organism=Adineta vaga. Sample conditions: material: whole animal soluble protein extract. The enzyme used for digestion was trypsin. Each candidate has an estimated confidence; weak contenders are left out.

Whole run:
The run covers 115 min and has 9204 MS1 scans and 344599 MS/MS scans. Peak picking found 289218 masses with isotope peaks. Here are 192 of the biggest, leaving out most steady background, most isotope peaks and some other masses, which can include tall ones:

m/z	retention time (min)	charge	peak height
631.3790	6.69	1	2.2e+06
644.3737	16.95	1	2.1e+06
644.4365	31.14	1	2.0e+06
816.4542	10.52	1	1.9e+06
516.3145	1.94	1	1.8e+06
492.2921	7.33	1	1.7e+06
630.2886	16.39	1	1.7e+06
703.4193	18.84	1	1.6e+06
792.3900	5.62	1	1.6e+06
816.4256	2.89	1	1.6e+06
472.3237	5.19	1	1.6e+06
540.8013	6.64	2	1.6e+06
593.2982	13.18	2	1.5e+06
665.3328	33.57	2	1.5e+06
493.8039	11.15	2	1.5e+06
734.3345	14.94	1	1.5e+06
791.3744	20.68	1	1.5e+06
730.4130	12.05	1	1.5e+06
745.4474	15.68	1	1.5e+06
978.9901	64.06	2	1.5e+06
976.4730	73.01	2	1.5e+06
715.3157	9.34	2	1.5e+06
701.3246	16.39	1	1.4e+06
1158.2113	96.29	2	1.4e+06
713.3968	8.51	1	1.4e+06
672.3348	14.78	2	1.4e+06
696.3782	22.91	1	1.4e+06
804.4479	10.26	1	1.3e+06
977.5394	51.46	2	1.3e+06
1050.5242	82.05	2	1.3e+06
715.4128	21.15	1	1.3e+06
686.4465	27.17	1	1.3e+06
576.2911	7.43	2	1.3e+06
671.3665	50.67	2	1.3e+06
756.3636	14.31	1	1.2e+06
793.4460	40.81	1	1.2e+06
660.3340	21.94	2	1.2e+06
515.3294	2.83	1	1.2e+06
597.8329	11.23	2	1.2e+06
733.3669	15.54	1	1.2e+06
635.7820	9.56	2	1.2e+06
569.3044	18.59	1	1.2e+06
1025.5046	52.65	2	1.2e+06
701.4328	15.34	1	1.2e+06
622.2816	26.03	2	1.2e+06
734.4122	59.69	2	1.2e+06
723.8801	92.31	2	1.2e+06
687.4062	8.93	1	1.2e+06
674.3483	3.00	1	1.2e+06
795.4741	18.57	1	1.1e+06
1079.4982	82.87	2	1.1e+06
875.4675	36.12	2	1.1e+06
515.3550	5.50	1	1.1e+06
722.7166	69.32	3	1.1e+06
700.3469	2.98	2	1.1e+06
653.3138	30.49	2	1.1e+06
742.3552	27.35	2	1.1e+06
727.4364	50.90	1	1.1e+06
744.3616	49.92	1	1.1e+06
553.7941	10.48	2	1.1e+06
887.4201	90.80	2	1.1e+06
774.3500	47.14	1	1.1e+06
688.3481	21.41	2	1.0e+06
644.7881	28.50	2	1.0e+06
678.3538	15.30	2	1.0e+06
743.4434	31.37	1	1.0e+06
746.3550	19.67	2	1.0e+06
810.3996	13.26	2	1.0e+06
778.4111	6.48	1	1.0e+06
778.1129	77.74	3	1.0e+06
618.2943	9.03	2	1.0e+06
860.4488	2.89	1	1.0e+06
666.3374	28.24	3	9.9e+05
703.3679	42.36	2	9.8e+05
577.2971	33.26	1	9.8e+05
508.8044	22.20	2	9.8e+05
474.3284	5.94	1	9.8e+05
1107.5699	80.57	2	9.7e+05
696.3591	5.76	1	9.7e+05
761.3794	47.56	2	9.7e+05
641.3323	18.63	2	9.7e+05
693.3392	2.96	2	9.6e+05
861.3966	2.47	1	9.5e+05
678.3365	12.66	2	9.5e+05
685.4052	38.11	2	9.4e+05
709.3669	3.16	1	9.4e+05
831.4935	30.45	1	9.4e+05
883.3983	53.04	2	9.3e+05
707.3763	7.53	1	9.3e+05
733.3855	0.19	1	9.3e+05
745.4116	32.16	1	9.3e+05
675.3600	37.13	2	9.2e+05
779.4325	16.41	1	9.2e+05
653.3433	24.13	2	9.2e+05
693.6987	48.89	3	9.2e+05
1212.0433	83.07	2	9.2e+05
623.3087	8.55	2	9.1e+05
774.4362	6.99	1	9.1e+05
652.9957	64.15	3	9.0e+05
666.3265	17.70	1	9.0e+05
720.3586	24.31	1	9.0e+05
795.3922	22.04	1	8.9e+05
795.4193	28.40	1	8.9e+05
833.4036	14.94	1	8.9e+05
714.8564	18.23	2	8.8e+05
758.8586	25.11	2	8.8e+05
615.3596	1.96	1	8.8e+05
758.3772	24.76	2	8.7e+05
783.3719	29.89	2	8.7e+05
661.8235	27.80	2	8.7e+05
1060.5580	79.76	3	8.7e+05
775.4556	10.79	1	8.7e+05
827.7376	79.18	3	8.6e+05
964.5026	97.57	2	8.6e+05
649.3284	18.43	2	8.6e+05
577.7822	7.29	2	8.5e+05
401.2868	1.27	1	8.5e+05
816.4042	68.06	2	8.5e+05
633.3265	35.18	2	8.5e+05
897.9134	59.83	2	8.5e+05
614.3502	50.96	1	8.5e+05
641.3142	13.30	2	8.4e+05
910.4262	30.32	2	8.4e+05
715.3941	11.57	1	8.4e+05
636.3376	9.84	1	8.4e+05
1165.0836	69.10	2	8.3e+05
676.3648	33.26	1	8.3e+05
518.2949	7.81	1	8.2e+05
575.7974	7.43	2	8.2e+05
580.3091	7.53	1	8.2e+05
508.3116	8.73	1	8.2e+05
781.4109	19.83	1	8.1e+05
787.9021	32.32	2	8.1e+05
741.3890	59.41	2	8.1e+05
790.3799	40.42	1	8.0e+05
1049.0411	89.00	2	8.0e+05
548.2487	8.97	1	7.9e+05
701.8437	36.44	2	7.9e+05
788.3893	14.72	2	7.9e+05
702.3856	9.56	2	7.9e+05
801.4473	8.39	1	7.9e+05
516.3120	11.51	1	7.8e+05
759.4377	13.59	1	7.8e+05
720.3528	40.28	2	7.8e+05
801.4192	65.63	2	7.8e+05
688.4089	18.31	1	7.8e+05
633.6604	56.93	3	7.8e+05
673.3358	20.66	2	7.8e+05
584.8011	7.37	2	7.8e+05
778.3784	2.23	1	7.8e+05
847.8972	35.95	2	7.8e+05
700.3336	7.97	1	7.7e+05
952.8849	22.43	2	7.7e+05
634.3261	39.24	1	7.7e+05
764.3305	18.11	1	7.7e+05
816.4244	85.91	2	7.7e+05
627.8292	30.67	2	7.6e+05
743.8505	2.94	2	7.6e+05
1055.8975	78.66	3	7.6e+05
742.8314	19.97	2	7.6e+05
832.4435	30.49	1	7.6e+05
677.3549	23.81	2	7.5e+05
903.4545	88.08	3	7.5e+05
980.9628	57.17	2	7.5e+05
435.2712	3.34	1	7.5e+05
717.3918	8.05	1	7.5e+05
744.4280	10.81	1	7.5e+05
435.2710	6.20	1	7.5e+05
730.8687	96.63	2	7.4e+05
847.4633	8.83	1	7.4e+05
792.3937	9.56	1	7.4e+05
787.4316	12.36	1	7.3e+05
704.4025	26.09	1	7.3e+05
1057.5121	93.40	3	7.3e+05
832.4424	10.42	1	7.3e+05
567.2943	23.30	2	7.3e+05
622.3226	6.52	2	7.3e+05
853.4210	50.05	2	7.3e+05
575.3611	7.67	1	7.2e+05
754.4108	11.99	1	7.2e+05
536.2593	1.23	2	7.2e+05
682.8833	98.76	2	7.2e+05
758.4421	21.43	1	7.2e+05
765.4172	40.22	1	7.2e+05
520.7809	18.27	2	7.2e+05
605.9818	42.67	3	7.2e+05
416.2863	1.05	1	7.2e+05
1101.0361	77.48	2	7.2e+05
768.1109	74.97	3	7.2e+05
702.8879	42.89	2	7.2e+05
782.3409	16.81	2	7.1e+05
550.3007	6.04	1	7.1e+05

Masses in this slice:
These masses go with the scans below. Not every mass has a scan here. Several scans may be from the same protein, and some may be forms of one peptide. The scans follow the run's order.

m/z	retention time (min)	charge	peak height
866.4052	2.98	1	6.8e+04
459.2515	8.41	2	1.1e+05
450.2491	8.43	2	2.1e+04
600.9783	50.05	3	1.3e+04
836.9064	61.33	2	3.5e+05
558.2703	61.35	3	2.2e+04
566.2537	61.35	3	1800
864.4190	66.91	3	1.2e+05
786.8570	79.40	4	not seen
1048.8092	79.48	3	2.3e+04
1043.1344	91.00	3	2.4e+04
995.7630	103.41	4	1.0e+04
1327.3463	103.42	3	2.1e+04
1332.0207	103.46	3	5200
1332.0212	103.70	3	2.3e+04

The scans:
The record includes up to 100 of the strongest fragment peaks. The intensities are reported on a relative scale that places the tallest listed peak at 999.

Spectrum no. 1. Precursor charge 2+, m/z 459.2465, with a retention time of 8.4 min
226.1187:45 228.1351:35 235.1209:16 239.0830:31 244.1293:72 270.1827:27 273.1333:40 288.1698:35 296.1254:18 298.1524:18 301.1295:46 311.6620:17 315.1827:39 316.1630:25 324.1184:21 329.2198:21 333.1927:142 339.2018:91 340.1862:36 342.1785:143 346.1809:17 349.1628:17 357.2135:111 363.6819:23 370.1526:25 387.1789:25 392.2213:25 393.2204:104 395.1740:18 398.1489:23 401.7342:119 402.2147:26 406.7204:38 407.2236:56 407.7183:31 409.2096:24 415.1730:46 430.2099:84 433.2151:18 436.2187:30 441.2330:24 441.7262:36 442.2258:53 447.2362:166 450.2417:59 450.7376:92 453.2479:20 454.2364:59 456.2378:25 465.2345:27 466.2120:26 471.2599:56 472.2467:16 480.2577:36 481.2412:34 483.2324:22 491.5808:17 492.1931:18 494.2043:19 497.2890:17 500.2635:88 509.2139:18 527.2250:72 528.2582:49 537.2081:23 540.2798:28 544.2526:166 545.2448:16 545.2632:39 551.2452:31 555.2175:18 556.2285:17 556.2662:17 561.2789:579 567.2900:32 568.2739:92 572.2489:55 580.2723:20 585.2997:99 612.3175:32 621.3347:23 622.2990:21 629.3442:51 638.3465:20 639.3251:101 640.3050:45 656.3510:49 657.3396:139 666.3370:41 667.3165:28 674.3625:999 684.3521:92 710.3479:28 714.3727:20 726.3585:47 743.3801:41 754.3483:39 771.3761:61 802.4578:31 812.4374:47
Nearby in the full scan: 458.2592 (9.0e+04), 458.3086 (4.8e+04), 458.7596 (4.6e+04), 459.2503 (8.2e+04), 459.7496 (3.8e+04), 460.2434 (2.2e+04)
Peak labels: 226.1187 b2-H2O, 228.1351 internal-LN, 244.1293 b2, 273.1333 internal-NW-CO, 301.1295 internal-NW, 315.1827 y2-H2O, 316.1630 y2-NH3, 329.2198 a3, 333.1927 y2, 339.2018 b3-H2O, 340.1862 b3-NH3, 342.1785 internal-LNN, 357.2135 b3, 393.2204 y6-NH3 2+, 401.7342 y6 2+, 415.1730 internal-NNW, 430.2099 y3-NH3, 447.2362 y3, 450.2417 p-H2O 2+, 450.7376 p-NH3 2+, 453.2479 b4-H2O, 471.2599 b4, 528.2582 internal-LNNW, 544.2526 y4-NH3, 561.2789 y4, 567.2900 b5-H2O, 568.2739 b5-NH3, 585.2997 b5, 657.3396 y5-NH3, 674.3625 y5, 743.3801 a6, 754.3483 b6-NH3, 771.3761 b6, 802.4578 y6
Best candidate: DKLNNWK (prob. 99%)
From: Uncharacterized protein (EDS130_LOCUS188, A0A813MEB9, Adineta ricciae)

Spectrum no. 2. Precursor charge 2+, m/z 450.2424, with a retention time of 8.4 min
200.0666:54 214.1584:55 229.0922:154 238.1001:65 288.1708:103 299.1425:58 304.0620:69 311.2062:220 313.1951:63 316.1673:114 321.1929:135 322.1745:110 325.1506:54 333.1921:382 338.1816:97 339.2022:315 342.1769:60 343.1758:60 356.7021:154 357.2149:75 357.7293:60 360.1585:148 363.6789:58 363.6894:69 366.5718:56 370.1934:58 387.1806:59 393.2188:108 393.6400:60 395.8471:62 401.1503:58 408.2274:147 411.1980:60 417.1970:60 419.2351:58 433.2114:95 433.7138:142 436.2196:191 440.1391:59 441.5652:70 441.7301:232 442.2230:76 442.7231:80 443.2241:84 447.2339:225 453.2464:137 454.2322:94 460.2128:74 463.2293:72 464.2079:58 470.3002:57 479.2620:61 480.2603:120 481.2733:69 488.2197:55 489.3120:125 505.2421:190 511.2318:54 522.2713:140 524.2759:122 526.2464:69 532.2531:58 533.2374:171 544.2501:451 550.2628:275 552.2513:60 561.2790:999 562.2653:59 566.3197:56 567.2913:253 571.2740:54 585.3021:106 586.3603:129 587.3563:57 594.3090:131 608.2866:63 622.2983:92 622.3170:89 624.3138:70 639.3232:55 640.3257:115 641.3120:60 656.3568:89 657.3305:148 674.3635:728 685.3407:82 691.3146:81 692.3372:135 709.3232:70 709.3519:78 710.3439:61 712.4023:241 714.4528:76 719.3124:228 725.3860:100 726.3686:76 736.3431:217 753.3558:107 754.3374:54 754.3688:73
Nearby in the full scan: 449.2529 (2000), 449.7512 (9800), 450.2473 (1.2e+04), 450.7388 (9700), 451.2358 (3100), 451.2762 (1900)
Relative to scan 1, the neutral mass is about 18.01 Da lighter. Shared peaks include that scan's y2, y3, y4 and y5. Shifted by that mass: scan 1's b3 to 339.2022, b4 to 453.2464, b5 to 567.2913.
Peak labels: 229.0922 internal-NN, 311.2062 a3, 316.1673 y2-NH3, 321.1929 b3-H2O, 322.1745 b3-NH3, 333.1921 y2, 339.2022 b3, 342.1769 internal-LNN, 393.2188 y6-NH3 2+, 436.2196 b4-NH3, 441.7301 p-NH3 2+, 447.2339 y3, 453.2464 b4, 544.2501 y4-NH3, 550.2628 b5-NH3, 561.2790 y4, 567.2913 b5, 657.3305 y5-NH3, 674.3635 y5, 736.3431 b6-NH3
Best candidate: D(-h2o)KLNNWK (prob. 90%)
From: Uncharacterized protein (EDS130_LOCUS188, A0A813MEB9, Adineta ricciae)

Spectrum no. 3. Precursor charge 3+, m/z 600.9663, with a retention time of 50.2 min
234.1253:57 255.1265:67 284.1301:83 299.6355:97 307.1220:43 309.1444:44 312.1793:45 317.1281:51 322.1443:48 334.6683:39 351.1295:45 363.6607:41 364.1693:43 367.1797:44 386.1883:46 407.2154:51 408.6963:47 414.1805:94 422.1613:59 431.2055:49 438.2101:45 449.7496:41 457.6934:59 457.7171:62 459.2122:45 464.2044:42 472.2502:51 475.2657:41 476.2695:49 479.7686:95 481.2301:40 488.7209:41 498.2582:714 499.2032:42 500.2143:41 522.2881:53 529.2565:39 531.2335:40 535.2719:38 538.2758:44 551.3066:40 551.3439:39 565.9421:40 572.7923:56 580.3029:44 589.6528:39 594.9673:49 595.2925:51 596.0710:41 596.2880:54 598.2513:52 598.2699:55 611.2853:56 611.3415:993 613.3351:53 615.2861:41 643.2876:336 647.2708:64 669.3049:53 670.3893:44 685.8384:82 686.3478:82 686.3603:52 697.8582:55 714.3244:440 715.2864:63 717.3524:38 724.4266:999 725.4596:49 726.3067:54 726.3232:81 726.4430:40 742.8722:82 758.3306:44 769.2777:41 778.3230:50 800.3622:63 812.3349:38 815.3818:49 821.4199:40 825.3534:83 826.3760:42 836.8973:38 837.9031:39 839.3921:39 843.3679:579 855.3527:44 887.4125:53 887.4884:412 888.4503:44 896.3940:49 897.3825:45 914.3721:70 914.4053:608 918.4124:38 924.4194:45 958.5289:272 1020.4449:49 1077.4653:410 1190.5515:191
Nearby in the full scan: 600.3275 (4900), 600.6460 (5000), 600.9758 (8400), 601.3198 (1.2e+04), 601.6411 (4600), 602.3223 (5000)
Peak labels: 312.1793 y2, 322.1443 b6 2+, 414.1805 b4-NH3, 431.2055 b4, 479.7686 y7 2+, 481.2301 y3-NH3, 498.2582 y3, 594.9673 p-H2O 3+, 595.2925 p-NH3 3+, 611.3415 y4, 643.2876 b6, 647.2708 internal-PDAEAY, 685.8384 y11 2+, 714.3244 b7, 724.4266 y5, 742.8722 y12 2+, 825.3534 b8-H2O, 836.8973 y14 2+, 843.3679 b8, 887.4884 y6, 896.3940 b9-H2O, 897.3825 b9-NH3, 914.4053 b9, 958.5289 y7, 1077.4653 b10, 1190.5515 b11
Best candidate: KGMNPDAEAYLIWHR (prob. 99%)
From: Uncharacterized protein (EDS130_LOCUS188, A0A813MEB9, Adineta ricciae)

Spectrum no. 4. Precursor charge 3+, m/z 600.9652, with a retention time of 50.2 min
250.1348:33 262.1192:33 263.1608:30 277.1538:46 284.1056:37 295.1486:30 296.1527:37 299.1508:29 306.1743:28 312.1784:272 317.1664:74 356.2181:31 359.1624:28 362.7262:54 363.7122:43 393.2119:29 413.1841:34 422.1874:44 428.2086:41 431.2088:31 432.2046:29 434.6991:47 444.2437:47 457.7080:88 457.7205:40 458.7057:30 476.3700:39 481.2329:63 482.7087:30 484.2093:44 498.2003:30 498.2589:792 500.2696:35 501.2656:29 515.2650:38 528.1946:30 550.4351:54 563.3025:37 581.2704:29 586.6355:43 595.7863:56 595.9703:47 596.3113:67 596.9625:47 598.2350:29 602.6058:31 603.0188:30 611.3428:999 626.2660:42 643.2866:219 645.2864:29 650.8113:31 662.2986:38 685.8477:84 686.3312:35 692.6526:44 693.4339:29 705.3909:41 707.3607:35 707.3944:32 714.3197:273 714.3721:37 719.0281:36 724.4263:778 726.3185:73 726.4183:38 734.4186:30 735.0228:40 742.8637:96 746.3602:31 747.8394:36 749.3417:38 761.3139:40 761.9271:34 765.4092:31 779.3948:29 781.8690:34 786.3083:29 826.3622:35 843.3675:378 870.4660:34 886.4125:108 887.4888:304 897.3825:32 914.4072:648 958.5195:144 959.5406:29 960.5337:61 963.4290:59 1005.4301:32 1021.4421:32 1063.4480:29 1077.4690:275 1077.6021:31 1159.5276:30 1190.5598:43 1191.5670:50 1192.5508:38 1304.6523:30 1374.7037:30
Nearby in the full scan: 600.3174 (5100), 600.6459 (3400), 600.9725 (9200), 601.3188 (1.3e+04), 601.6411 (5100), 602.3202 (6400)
The same precursor as scan 3 and at about the same time. The peaks in common include scan 3's y2, y3, y4, y5, y6, y7, y11 2+ and y12 2+.
Peak labels: 277.1538 internal-YL, 295.1486 y2-NH3, 299.1508 b3-H2O, 306.1743 y4 2+, 312.1784 y2, 317.1664 b3, 413.1841 b8-H2O 2+, 422.1874 b8 2+, 431.2088 b4, 444.2437 y6 2+, 457.7080 b9 2+, 481.2329 y3-NH3, 498.2589 y3, 595.7863 b11 2+, 611.3428 y4, 626.2660 b6-NH3, 643.2866 b6, 685.8477 y11 2+, 686.3312 a7, 707.3944 y5-NH3, 714.3197 b7, 724.4263 y5, 742.8637 y12 2+, 843.3675 b8, 870.4660 y6-NH3, 886.4125 a9, 887.4888 y6, 897.3825 b9-NH3, 914.4072 b9, 958.5195 y7, 1077.4690 b10, 1190.5598 b11, 1191.5670 b11 isotope
Best candidate: KGMNPDAEAYLIWHR (prob. 99%)
From: Uncharacterized protein (EDS130_LOCUS188, A0A813MEB9, Adineta ricciae)

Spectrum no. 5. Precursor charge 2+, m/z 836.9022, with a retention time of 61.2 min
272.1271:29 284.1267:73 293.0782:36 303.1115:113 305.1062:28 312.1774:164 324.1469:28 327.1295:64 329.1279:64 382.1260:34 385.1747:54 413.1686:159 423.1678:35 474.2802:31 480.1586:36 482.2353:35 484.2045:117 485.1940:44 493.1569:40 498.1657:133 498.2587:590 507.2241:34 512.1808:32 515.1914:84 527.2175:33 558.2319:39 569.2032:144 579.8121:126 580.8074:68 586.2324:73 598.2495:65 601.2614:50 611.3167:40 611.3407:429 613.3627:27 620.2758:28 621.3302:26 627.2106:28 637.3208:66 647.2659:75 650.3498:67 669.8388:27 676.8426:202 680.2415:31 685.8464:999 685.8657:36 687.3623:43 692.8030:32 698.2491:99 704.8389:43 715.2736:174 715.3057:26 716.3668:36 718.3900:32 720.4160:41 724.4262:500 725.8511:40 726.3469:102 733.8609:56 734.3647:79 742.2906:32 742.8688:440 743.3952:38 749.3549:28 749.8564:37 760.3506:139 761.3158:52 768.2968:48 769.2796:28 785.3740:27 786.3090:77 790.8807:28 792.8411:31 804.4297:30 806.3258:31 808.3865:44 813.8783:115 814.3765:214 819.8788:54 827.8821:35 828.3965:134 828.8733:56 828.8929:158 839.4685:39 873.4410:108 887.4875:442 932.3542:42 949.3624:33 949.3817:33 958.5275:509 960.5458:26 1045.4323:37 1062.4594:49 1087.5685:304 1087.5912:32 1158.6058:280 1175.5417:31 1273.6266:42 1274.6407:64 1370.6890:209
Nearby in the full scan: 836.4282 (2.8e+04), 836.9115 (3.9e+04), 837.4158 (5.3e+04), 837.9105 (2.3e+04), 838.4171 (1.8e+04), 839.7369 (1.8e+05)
Compared with scan 4, this peptide measures about 128.08 Da lighter. The peaks in common include that scan's y2, y3, y4, y5, y6, y7, y11 2+ and y12 2+. Moved by the same mass: scan 4's b6 to 515.1914 (b5 here), b7 to 586.2324 (b6 here), b8 to 715.2736 (b7 here), b9 to 786.3090 (b8 here), b11 to 1062.4594 (b10 here).
Peak labels: 284.1267 internal-PDA, 303.1115 b3, 312.1774 y2, 324.1469 internal-WH, 327.1295 internal-NPD, 413.1686 internal-PDAE, 484.2045 internal-PDAEA, 498.1657 b5-NH3, 498.2587 y3, 515.1914 b5, 558.2319 a6, 569.2032 b6-NH3, 579.8121 y9 2+, 586.2324 b6, 611.3407 y4, 637.3208 y10 2+, 647.2659 internal-PDAEAY, 676.8426 y11-H2O 2+, 685.8464 y11 2+, 698.2491 b7-NH3, 715.2736 b7, 724.4262 y5, 733.8609 y12-H2O 2+, 734.3647 y12-NH3 2+, 742.8688 y12 2+, 768.2968 b8-H2O, 769.2796 b8-NH3, 786.3090 b8, 808.3865 y13 2+, 828.3965 p-NH3 2+, 828.8929 p-NH3 2+ isotope, 887.4875 y6, 932.3542 b9-NH3, 949.3624 b9, 958.5275 y7, 1045.4323 b10-NH3, 1062.4594 b10, 1087.5685 y8, 1158.6058 y9, 1175.5417 b11, 1273.6266 y10, 1274.6407 y10 isotope, 1370.6890 y11
Best candidate: GMNPDAEAYLIWHR (prob. 99%)
From: Uncharacterized protein (EDS130_LOCUS188, A0A813MEB9, Adineta ricciae)

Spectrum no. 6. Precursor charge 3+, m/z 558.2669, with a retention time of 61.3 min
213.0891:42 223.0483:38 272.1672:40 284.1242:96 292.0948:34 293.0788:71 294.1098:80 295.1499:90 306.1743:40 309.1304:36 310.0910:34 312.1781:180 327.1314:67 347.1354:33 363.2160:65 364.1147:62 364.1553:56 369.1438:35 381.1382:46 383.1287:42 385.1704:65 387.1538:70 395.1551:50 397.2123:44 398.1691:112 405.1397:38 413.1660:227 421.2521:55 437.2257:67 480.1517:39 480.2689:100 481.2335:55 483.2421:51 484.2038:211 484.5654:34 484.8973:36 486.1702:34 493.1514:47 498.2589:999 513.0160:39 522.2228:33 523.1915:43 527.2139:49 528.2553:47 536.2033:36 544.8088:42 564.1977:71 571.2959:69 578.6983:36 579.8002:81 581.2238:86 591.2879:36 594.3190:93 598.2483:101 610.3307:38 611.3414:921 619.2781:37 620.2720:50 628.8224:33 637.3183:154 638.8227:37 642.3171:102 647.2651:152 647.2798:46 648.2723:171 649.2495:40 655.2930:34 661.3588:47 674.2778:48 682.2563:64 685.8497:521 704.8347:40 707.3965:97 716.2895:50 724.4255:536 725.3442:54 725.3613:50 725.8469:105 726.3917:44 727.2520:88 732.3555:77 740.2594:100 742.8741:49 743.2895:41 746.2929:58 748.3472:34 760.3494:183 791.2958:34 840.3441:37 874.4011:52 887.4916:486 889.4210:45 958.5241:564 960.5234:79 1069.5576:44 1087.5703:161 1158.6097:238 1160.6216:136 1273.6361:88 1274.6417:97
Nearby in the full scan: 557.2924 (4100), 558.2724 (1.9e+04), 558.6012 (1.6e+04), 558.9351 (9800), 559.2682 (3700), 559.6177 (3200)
The same neutral mass as scan 5, in a different charge state and at about the same time. The peaks in common include scan 5's y7, y8, y9, y9 2+, y10, y10 2+, y11 2+ and y12 2+.
Peak labels: 213.0891 internal-PD, 284.1242 internal-PDA, 295.1499 y2-NH3, 306.1743 y4 2+, 312.1781 y2, 327.1314 internal-NPD, 387.1538 internal-DAEA, 398.1691 internal-NPDA, 413.1660 internal-PDAE, 481.2335 y3-NH3, 484.2038 internal-PDAEA, 498.2589 y3, 571.2959 y9-NH3 2+, 579.8002 y9 2+, 594.3190 y4-NH3, 611.3414 y4, 637.3183 y10 2+, 647.2651 internal-PDAEAY, 685.8497 y11 2+, 707.3965 y5-NH3, 724.4255 y5, 742.8741 y12 2+, 887.4916 y6, 958.5241 y7, 1069.5576 y8-H2O, 1087.5703 y8, 1158.6097 y9, 1273.6361 y10, 1274.6417 y10 isotope
Best candidate: GMNPDAEAYLIWHR (prob. 99%)
From: Uncharacterized protein (EDS130_LOCUS188, A0A813MEB9, Adineta ricciae)

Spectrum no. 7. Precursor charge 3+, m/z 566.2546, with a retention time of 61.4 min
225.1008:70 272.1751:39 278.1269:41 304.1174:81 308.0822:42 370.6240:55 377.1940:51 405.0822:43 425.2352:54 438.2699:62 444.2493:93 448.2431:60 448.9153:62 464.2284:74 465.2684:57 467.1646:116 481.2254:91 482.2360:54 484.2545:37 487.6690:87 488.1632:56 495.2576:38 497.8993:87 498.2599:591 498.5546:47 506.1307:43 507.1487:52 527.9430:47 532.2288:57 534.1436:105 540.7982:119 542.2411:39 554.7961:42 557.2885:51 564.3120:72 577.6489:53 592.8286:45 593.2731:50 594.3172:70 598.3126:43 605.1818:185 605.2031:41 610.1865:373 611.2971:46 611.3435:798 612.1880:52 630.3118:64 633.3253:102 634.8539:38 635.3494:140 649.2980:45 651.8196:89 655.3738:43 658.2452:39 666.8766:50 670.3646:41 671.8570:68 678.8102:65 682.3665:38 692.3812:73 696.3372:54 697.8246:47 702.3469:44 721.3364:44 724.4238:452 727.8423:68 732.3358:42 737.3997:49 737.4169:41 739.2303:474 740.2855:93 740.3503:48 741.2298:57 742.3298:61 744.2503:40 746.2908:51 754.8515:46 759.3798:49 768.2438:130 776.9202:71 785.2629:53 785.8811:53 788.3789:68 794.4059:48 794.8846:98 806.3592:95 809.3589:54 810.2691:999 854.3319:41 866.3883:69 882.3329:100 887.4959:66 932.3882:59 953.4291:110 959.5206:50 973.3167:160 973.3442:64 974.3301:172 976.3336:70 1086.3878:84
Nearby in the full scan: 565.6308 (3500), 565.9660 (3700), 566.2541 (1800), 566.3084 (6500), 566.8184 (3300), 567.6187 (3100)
Against scan 5, the neutral mass is about 23.95 Da heavier. The peaks in common include that scan's y3, y4, y5 and y6. Moved by the same mass, divided by the ion's charge: that scan's b6 to 610.1865, b7 to 739.2303, b8 to 810.2691, b9 to 973.3167, y10 2+ to 649.2980.
Peak labels: 308.0822 internal-PD(al)A, 444.2493 y6 2+, 481.2254 y3-NH3, 498.2599 y3, 594.3172 y4-NH3, 610.1865 b6, 611.3435 y4, 649.2980 y10 2+, 697.8246 y11 2+, 724.4238 y5, 739.2303 b7, 754.8515 y12 2+, 810.2691 b8, 887.4959 y6, 973.3167 b9
Best candidate: GMNPDAEAYLIWHR, carrying an aluminium ion in place of three protons (+23.958 Da) at an undetermined site (prob. 90%)
From: Uncharacterized protein (EDS130_LOCUS188, A0A813MEB9, Adineta ricciae)

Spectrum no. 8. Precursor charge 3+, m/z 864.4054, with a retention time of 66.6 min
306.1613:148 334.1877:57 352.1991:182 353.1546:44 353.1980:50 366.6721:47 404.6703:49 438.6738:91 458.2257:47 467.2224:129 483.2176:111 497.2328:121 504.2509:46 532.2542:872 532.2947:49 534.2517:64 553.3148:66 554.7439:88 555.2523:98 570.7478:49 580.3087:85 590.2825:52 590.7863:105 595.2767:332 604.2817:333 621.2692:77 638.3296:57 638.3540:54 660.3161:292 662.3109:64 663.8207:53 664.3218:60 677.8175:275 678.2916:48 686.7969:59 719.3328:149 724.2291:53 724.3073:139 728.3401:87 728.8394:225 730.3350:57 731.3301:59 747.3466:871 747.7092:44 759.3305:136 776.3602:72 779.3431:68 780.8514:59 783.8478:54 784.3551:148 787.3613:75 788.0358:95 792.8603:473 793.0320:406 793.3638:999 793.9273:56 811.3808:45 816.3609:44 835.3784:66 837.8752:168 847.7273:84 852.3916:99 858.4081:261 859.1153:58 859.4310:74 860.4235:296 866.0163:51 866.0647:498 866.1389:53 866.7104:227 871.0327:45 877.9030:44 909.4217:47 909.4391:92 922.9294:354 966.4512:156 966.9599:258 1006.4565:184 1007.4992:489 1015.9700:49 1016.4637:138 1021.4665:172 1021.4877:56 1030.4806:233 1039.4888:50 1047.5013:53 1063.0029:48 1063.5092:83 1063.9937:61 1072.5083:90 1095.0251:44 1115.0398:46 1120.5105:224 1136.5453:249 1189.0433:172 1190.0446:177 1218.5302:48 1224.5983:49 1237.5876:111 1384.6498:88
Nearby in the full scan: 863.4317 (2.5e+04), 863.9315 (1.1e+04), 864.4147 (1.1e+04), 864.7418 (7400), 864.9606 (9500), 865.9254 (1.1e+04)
Peak labels: 306.1613 y2, 334.1877 b3-H2O, 352.1991 b3, 467.2224 b4, 532.2542 y4, 554.7439 b10 2+, 580.3087 b5, 660.3161 y5, 747.3466 y6, 779.3431 b7-H2O, 793.0320 y20 3+, 793.3638 y20 3+ isotope, 858.4081 p-H2O 3+, 922.9294 b16 2+, 966.4512 b17 2+, 966.9599 b17 2+ isotope, 1006.4565 y17 2+, 1021.4665 b9, 1030.4806 b18 2+, 1063.0029 y18 2+, 1063.5092 y18 2+ isotope, 1120.5105 y19 2+, 1189.0433 y20 2+
Best candidate: TIHDLGC(cam)SHSIFTEFVSQPEMR (prob. 90%)
From: Uncharacterized protein (EDS130_LOCUS188, A0A813MEB9, Adineta ricciae)

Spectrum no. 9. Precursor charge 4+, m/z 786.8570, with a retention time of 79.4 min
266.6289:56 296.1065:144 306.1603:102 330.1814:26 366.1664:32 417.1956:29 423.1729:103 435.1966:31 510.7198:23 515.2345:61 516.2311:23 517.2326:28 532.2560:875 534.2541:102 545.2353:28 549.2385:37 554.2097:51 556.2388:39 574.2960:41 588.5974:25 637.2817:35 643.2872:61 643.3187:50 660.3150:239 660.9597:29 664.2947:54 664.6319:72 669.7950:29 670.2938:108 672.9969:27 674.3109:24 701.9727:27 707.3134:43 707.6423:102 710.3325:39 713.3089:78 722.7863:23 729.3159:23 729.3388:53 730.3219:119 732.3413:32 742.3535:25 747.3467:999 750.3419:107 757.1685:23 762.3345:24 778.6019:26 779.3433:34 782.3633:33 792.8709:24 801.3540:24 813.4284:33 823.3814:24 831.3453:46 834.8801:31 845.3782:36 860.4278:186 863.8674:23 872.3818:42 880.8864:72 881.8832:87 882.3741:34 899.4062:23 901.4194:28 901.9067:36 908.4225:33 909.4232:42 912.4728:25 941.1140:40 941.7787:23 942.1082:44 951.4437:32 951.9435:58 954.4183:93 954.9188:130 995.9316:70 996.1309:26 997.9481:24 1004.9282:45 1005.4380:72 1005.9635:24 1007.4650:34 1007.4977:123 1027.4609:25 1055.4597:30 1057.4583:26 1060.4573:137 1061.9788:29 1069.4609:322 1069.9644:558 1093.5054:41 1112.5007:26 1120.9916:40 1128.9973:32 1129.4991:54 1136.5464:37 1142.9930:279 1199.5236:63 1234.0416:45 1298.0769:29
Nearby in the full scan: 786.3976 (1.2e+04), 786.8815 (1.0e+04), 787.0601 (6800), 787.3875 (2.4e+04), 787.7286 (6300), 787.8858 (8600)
Compared with scan 8, this peptide measures about 553.20 Da heavier. The peaks in common include that scan's y2, y4, y5 and y6. Shifted by that mass, divided by the ion's charge: scan 8's b10 2+ to 831.3453 (b14 2+ here), b16 2+ to 1199.5236 (b20 2+ here).
Peak labels: 266.6289 y4 2+, 296.1065 a2, 306.1603 y2, 417.1956 y3-H2O, 423.1729 b3, 435.1966 y3, 510.7198 b8 2+, 515.2345 y4-NH3, 532.2560 y4, 554.2097 b4, 643.2872 y5-NH3, 660.3150 y5, 729.3388 y6-H2O, 730.3219 y6-NH3, 742.3535 y12 2+, 747.3467 y6, 750.3419 b6-H2O, 782.3633 p-H2O 4+, 831.3453 b14 2+, 941.1140 y24 3+, 997.9481 y17-NH3 2+, 1199.5236 b20 2+, 1234.0416 b21-H2O 2+, 1298.0769 b22-H2O 2+
Best candidate: C(cam)YVMTIHDLGC(cam)SHSIFTEFVSQPEMR (prob. 90%)
From: Uncharacterized protein (EDS130_LOCUS188, A0A813MEB9, Adineta ricciae)

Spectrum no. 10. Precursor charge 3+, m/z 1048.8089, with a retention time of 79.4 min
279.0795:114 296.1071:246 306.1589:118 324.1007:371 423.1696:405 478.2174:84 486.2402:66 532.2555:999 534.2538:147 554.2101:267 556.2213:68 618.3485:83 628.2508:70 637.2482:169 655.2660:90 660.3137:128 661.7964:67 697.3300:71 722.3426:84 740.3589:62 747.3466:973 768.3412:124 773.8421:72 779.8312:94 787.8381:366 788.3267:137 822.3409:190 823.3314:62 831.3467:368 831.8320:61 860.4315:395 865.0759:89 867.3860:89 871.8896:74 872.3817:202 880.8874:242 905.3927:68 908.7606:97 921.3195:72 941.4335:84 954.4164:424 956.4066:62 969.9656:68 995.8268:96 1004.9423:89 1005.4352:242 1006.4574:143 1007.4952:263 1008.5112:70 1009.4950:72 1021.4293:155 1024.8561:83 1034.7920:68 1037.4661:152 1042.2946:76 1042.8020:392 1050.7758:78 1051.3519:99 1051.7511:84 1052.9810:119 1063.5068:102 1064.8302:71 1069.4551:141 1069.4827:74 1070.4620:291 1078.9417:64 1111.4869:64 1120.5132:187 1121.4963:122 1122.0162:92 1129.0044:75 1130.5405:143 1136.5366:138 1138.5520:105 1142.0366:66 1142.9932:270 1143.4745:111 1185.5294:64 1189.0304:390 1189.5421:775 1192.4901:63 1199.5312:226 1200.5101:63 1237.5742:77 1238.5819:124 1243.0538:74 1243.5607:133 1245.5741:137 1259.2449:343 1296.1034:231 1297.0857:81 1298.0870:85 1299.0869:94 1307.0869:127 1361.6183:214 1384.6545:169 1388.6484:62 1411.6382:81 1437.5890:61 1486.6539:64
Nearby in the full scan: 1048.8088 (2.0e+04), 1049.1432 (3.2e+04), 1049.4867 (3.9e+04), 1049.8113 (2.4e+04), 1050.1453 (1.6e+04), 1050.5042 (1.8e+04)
The same neutral mass as scan 9, in a different charge state and at about the same time. Shared peaks include scan 9's b3, b4, b14 2+, b20 2+, y2, y4, y5 and y6.
Peak labels: 296.1071 a2, 306.1589 y2, 324.1007 b2, 423.1696 b3, 532.2555 y4, 554.2101 b4, 637.2482 b5-H2O, 655.2660 b5, 660.3137 y5, 747.3466 y6, 768.3412 b6, 787.8381 b13 2+, 822.3409 b14-H2O 2+, 831.3467 b14 2+, 905.3927 b7, 1006.4574 y17 2+, 1042.8020 p-H2O 3+, 1111.4869 y19-H2O 2+, 1120.5132 y19 2+, 1189.0304 y20 2+, 1189.5421 y20 2+ isotope, 1199.5312 b20 2+, 1243.0538 b21 2+, 1243.5607 b21 2+ isotope, 1245.5741 y21 2+, 1296.1034 y22 2+, 1298.0870 b22-H2O 2+, 1307.0869 b22 2+, 1361.6183 y23 2+, 1411.6382 b24-NH3 2+, 1437.5890 b12
Best candidate: C(cam)YVMTIHDLGC(cam)SHSIFTEFVSQPEMR (prob. 99%)
From: Uncharacterized protein (EDS130_LOCUS188, A0A813MEB9, Adineta ricciae)

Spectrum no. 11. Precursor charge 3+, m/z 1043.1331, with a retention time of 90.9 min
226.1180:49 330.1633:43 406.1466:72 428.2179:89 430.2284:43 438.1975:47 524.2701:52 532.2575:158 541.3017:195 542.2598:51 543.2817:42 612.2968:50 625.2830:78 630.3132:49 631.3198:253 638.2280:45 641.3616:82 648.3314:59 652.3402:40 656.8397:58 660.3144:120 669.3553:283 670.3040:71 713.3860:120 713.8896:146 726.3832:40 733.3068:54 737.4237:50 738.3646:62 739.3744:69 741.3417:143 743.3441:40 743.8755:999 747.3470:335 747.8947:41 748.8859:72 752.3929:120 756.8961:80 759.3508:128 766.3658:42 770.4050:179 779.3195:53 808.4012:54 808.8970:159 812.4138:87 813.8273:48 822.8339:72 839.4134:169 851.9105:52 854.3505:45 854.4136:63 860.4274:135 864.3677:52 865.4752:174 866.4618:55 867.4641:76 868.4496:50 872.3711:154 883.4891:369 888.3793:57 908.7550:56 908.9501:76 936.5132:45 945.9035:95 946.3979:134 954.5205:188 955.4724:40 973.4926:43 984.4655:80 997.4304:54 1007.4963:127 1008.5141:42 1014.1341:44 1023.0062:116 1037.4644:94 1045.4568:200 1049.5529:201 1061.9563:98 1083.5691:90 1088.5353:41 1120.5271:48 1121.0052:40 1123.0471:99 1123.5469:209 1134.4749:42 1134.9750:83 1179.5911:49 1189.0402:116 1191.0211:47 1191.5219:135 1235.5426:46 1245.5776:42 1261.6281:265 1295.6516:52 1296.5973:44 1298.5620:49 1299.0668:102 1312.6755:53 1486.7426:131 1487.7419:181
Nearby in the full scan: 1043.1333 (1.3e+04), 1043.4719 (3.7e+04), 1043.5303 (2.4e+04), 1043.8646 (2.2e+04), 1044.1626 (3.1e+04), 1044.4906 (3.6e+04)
Peak labels: 406.1466 b3, 532.2575 y4, 612.2968 y10 2+, 638.2280 b5, 660.3144 y5, 733.3068 b6-H2O, 747.3470 y6, 779.3195 b13 2+, 813.8273 b14-H2O 2+, 822.8339 b14 2+, 854.4136 y14 2+, 888.3793 b7, 997.4304 y17-H2O 2+, 1037.4644 p-NH3 3+, 1120.5271 y19 2+, 1189.0402 y20 2+, 1191.0211 b20 2+, 1245.5776 y21 2+, 1298.5620 b22 2+, 1299.0668 b22 2+ isotope
Best candidate: C(pyrocam)YVMTIHDLGC(cam)SHSIFTEFVSQPEMR (prob. 40%) / something unlisted (prob. 60%)
From: Uncharacterized protein (EDS130_LOCUS188, A0A813MEB9, Adineta ricciae), if the peptide is right

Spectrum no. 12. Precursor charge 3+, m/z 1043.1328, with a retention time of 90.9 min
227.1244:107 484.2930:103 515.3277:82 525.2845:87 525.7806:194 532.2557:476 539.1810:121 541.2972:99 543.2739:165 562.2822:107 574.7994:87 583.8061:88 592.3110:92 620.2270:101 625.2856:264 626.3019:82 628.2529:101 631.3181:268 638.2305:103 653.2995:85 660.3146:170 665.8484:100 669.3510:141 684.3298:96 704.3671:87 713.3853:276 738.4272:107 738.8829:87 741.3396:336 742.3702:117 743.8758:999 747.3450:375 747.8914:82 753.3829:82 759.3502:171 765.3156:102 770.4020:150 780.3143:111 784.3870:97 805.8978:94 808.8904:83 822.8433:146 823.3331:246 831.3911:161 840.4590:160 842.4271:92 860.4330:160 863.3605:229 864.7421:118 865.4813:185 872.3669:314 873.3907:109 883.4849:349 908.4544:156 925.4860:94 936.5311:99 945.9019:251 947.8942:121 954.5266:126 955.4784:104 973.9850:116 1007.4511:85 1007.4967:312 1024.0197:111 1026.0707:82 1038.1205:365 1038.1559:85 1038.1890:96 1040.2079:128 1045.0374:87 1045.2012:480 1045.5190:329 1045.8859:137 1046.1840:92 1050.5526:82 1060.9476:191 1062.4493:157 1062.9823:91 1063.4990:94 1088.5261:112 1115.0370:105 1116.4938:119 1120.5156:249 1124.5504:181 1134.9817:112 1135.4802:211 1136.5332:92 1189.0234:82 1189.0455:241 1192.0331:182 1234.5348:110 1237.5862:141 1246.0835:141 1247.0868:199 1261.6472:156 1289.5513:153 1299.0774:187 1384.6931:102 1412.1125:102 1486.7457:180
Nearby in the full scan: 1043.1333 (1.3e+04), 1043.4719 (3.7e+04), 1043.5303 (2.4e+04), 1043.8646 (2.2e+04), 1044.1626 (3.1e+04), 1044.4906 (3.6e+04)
Peak labels: 532.2557 y4, 620.2270 b5-H2O, 638.2305 b5, 660.3146 y5, 742.3702 y12 2+, 747.3450 y6, 822.8433 b14 2+, 1062.9823 y18 2+, 1116.4938 b9, 1120.5156 y19 2+, 1189.0455 y20 2+, 1234.5348 b21 2+, 1289.5513 b22-H2O 2+
Best candidate: C(pyrocam)YVMTIHDLGC(cam)SHSIFTEFVSQPEMR (prob. 35%) / something unlisted (prob. 65%)
From: Uncharacterized protein (EDS130_LOCUS188, A0A813MEB9, Adineta ricciae), if the peptide is right

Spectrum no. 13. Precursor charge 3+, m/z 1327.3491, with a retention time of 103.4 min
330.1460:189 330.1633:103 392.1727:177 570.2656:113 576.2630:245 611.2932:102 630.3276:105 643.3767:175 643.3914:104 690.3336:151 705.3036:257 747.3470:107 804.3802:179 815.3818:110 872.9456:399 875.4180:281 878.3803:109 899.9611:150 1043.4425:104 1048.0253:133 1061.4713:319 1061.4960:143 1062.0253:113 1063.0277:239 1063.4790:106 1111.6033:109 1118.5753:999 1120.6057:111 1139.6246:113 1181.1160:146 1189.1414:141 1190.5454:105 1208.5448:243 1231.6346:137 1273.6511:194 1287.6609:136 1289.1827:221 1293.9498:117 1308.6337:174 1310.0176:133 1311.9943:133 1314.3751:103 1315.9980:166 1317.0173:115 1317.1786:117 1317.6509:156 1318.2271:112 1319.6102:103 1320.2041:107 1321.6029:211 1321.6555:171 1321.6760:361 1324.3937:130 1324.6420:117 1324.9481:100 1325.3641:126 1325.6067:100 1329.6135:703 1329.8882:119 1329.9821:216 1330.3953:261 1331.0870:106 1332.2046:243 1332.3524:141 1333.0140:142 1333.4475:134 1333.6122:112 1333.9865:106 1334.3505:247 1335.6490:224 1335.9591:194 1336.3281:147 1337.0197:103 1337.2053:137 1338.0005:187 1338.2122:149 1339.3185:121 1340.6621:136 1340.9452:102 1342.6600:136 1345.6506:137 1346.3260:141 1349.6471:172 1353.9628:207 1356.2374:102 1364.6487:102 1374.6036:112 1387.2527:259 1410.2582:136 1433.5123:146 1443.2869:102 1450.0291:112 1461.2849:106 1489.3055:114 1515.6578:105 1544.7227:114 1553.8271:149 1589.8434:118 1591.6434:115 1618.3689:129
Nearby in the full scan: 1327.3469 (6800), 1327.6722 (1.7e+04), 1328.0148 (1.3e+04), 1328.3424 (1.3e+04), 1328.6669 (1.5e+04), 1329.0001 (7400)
Peak labels: no assignments
Best candidate: no peptide assigned

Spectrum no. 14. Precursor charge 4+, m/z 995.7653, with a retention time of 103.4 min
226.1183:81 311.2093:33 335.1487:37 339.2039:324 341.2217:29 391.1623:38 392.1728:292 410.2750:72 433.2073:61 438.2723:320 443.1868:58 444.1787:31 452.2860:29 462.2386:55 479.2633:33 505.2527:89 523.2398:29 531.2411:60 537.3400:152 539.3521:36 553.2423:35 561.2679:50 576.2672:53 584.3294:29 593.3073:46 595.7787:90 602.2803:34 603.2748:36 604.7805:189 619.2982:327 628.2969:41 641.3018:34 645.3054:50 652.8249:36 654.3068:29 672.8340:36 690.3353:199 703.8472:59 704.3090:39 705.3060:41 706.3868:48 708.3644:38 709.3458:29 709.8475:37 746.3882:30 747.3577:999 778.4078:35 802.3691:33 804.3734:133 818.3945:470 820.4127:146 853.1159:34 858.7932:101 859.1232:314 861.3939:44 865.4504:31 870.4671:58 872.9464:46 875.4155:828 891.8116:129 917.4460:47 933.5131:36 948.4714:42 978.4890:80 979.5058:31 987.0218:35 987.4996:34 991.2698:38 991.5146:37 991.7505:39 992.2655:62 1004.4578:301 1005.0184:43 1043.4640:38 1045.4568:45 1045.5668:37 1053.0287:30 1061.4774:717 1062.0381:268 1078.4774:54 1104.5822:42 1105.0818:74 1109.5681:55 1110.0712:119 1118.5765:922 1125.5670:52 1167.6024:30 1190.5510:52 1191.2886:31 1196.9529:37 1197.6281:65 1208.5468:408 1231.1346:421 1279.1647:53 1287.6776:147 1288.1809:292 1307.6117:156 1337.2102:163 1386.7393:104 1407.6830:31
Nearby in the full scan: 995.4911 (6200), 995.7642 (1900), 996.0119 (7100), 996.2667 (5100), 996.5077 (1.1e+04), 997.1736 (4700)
Peak labels: no assignments
Best candidate: no reliable match

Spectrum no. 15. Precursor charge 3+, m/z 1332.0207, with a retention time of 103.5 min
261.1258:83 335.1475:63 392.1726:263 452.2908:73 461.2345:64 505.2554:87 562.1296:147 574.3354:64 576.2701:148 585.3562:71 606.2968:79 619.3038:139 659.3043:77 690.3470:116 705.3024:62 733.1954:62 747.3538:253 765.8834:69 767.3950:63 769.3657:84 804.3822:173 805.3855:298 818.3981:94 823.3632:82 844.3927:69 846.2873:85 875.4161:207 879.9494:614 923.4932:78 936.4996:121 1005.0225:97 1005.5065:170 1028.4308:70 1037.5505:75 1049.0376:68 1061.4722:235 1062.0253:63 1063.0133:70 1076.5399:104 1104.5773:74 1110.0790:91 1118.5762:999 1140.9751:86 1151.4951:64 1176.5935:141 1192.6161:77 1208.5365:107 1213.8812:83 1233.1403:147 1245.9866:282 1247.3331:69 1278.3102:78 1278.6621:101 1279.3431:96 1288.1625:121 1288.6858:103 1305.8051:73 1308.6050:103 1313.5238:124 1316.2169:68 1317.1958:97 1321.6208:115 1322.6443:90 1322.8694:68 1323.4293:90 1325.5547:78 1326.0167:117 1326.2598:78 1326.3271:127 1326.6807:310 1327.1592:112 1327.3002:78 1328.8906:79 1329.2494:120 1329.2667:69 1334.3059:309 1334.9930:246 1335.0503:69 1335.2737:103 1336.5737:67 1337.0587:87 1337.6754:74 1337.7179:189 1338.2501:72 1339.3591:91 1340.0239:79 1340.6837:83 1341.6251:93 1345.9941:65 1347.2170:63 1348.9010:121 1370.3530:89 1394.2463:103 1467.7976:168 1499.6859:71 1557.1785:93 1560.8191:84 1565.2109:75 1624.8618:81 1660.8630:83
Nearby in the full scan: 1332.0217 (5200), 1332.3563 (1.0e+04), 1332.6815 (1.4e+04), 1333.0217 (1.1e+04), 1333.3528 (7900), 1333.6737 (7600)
Peak labels: no assignments
Best candidate: no reliable match

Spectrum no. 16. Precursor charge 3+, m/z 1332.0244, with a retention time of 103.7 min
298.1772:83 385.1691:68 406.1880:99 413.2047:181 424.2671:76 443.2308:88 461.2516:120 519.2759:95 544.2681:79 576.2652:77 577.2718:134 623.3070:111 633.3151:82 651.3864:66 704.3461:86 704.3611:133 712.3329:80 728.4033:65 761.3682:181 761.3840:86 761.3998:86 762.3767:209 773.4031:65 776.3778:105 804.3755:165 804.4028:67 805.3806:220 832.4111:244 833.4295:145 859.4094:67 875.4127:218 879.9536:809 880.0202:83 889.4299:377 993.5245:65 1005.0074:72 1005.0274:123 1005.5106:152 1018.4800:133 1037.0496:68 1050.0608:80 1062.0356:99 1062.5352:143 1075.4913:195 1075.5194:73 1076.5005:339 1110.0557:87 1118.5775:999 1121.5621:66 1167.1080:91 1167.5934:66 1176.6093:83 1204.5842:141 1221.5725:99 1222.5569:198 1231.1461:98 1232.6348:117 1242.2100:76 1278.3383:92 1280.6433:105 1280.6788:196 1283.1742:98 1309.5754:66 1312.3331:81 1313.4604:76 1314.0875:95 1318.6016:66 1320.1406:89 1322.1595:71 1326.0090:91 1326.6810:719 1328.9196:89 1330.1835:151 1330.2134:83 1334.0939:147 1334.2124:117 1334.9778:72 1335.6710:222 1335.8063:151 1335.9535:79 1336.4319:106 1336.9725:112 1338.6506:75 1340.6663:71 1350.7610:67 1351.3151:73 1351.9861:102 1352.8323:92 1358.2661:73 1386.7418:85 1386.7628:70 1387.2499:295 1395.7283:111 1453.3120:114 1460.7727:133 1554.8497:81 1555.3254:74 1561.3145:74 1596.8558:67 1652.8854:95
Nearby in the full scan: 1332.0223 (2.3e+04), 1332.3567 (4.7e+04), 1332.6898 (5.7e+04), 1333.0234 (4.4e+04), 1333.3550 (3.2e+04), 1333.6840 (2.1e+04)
Peak labels: no assignments
Best candidate: no confident match

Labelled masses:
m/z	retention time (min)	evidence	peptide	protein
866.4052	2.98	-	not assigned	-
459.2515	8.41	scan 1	DKLNNWK	Uncharacterized protein (A0A813MEB9)
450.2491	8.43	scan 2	D(-h2o)KLNNWK	Uncharacterized protein (A0A813MEB9)
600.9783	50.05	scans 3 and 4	KGMNPDAEAYLIWHR	Uncharacterized protein (A0A813MEB9)
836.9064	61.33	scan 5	GMNPDAEAYLIWHR	Uncharacterized protein (A0A813MEB9)
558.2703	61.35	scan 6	GMNPDAEAYLIWHR	Uncharacterized protein (A0A813MEB9)
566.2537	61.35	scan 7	GMNPDAEAYLIWHR + an aluminium ion in place of three protons (+23.958 Da) (site open)	Uncharacterized protein (A0A813MEB9)
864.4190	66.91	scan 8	TIHDLGC(cam)SHSIFTEFVSQPEMR	Uncharacterized protein (A0A813MEB9)
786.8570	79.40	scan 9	C(cam)YVMTIHDLGC(cam)SHSIFTEFVSQPEMR	Uncharacterized protein (A0A813MEB9)
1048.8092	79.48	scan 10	C(cam)YVMTIHDLGC(cam)SHSIFTEFVSQPEMR	Uncharacterized protein (A0A813MEB9)
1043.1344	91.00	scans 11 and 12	C(pyrocam)YVMTIHDLGC(cam)SHSIFTEFVSQPEMR (only a guess)	Uncharacterized protein (A0A813MEB9), if the peptide is right
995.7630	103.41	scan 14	not assigned	-
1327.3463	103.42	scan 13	not assigned	-
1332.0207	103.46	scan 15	not assigned	-
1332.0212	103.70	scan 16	not assigned	-

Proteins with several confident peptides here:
- Scans 1, 2, 3, 4, 5, 6, 7, 8, 9 and 10: 5 peptides of Uncharacterized protein (EDS130_LOCUS188, A0A813MEB9, Adineta ricciae). These scans cover residues 48-73, 167-173 and 177-191 of its 368 residues. Scans 11 and 12 may belong here too.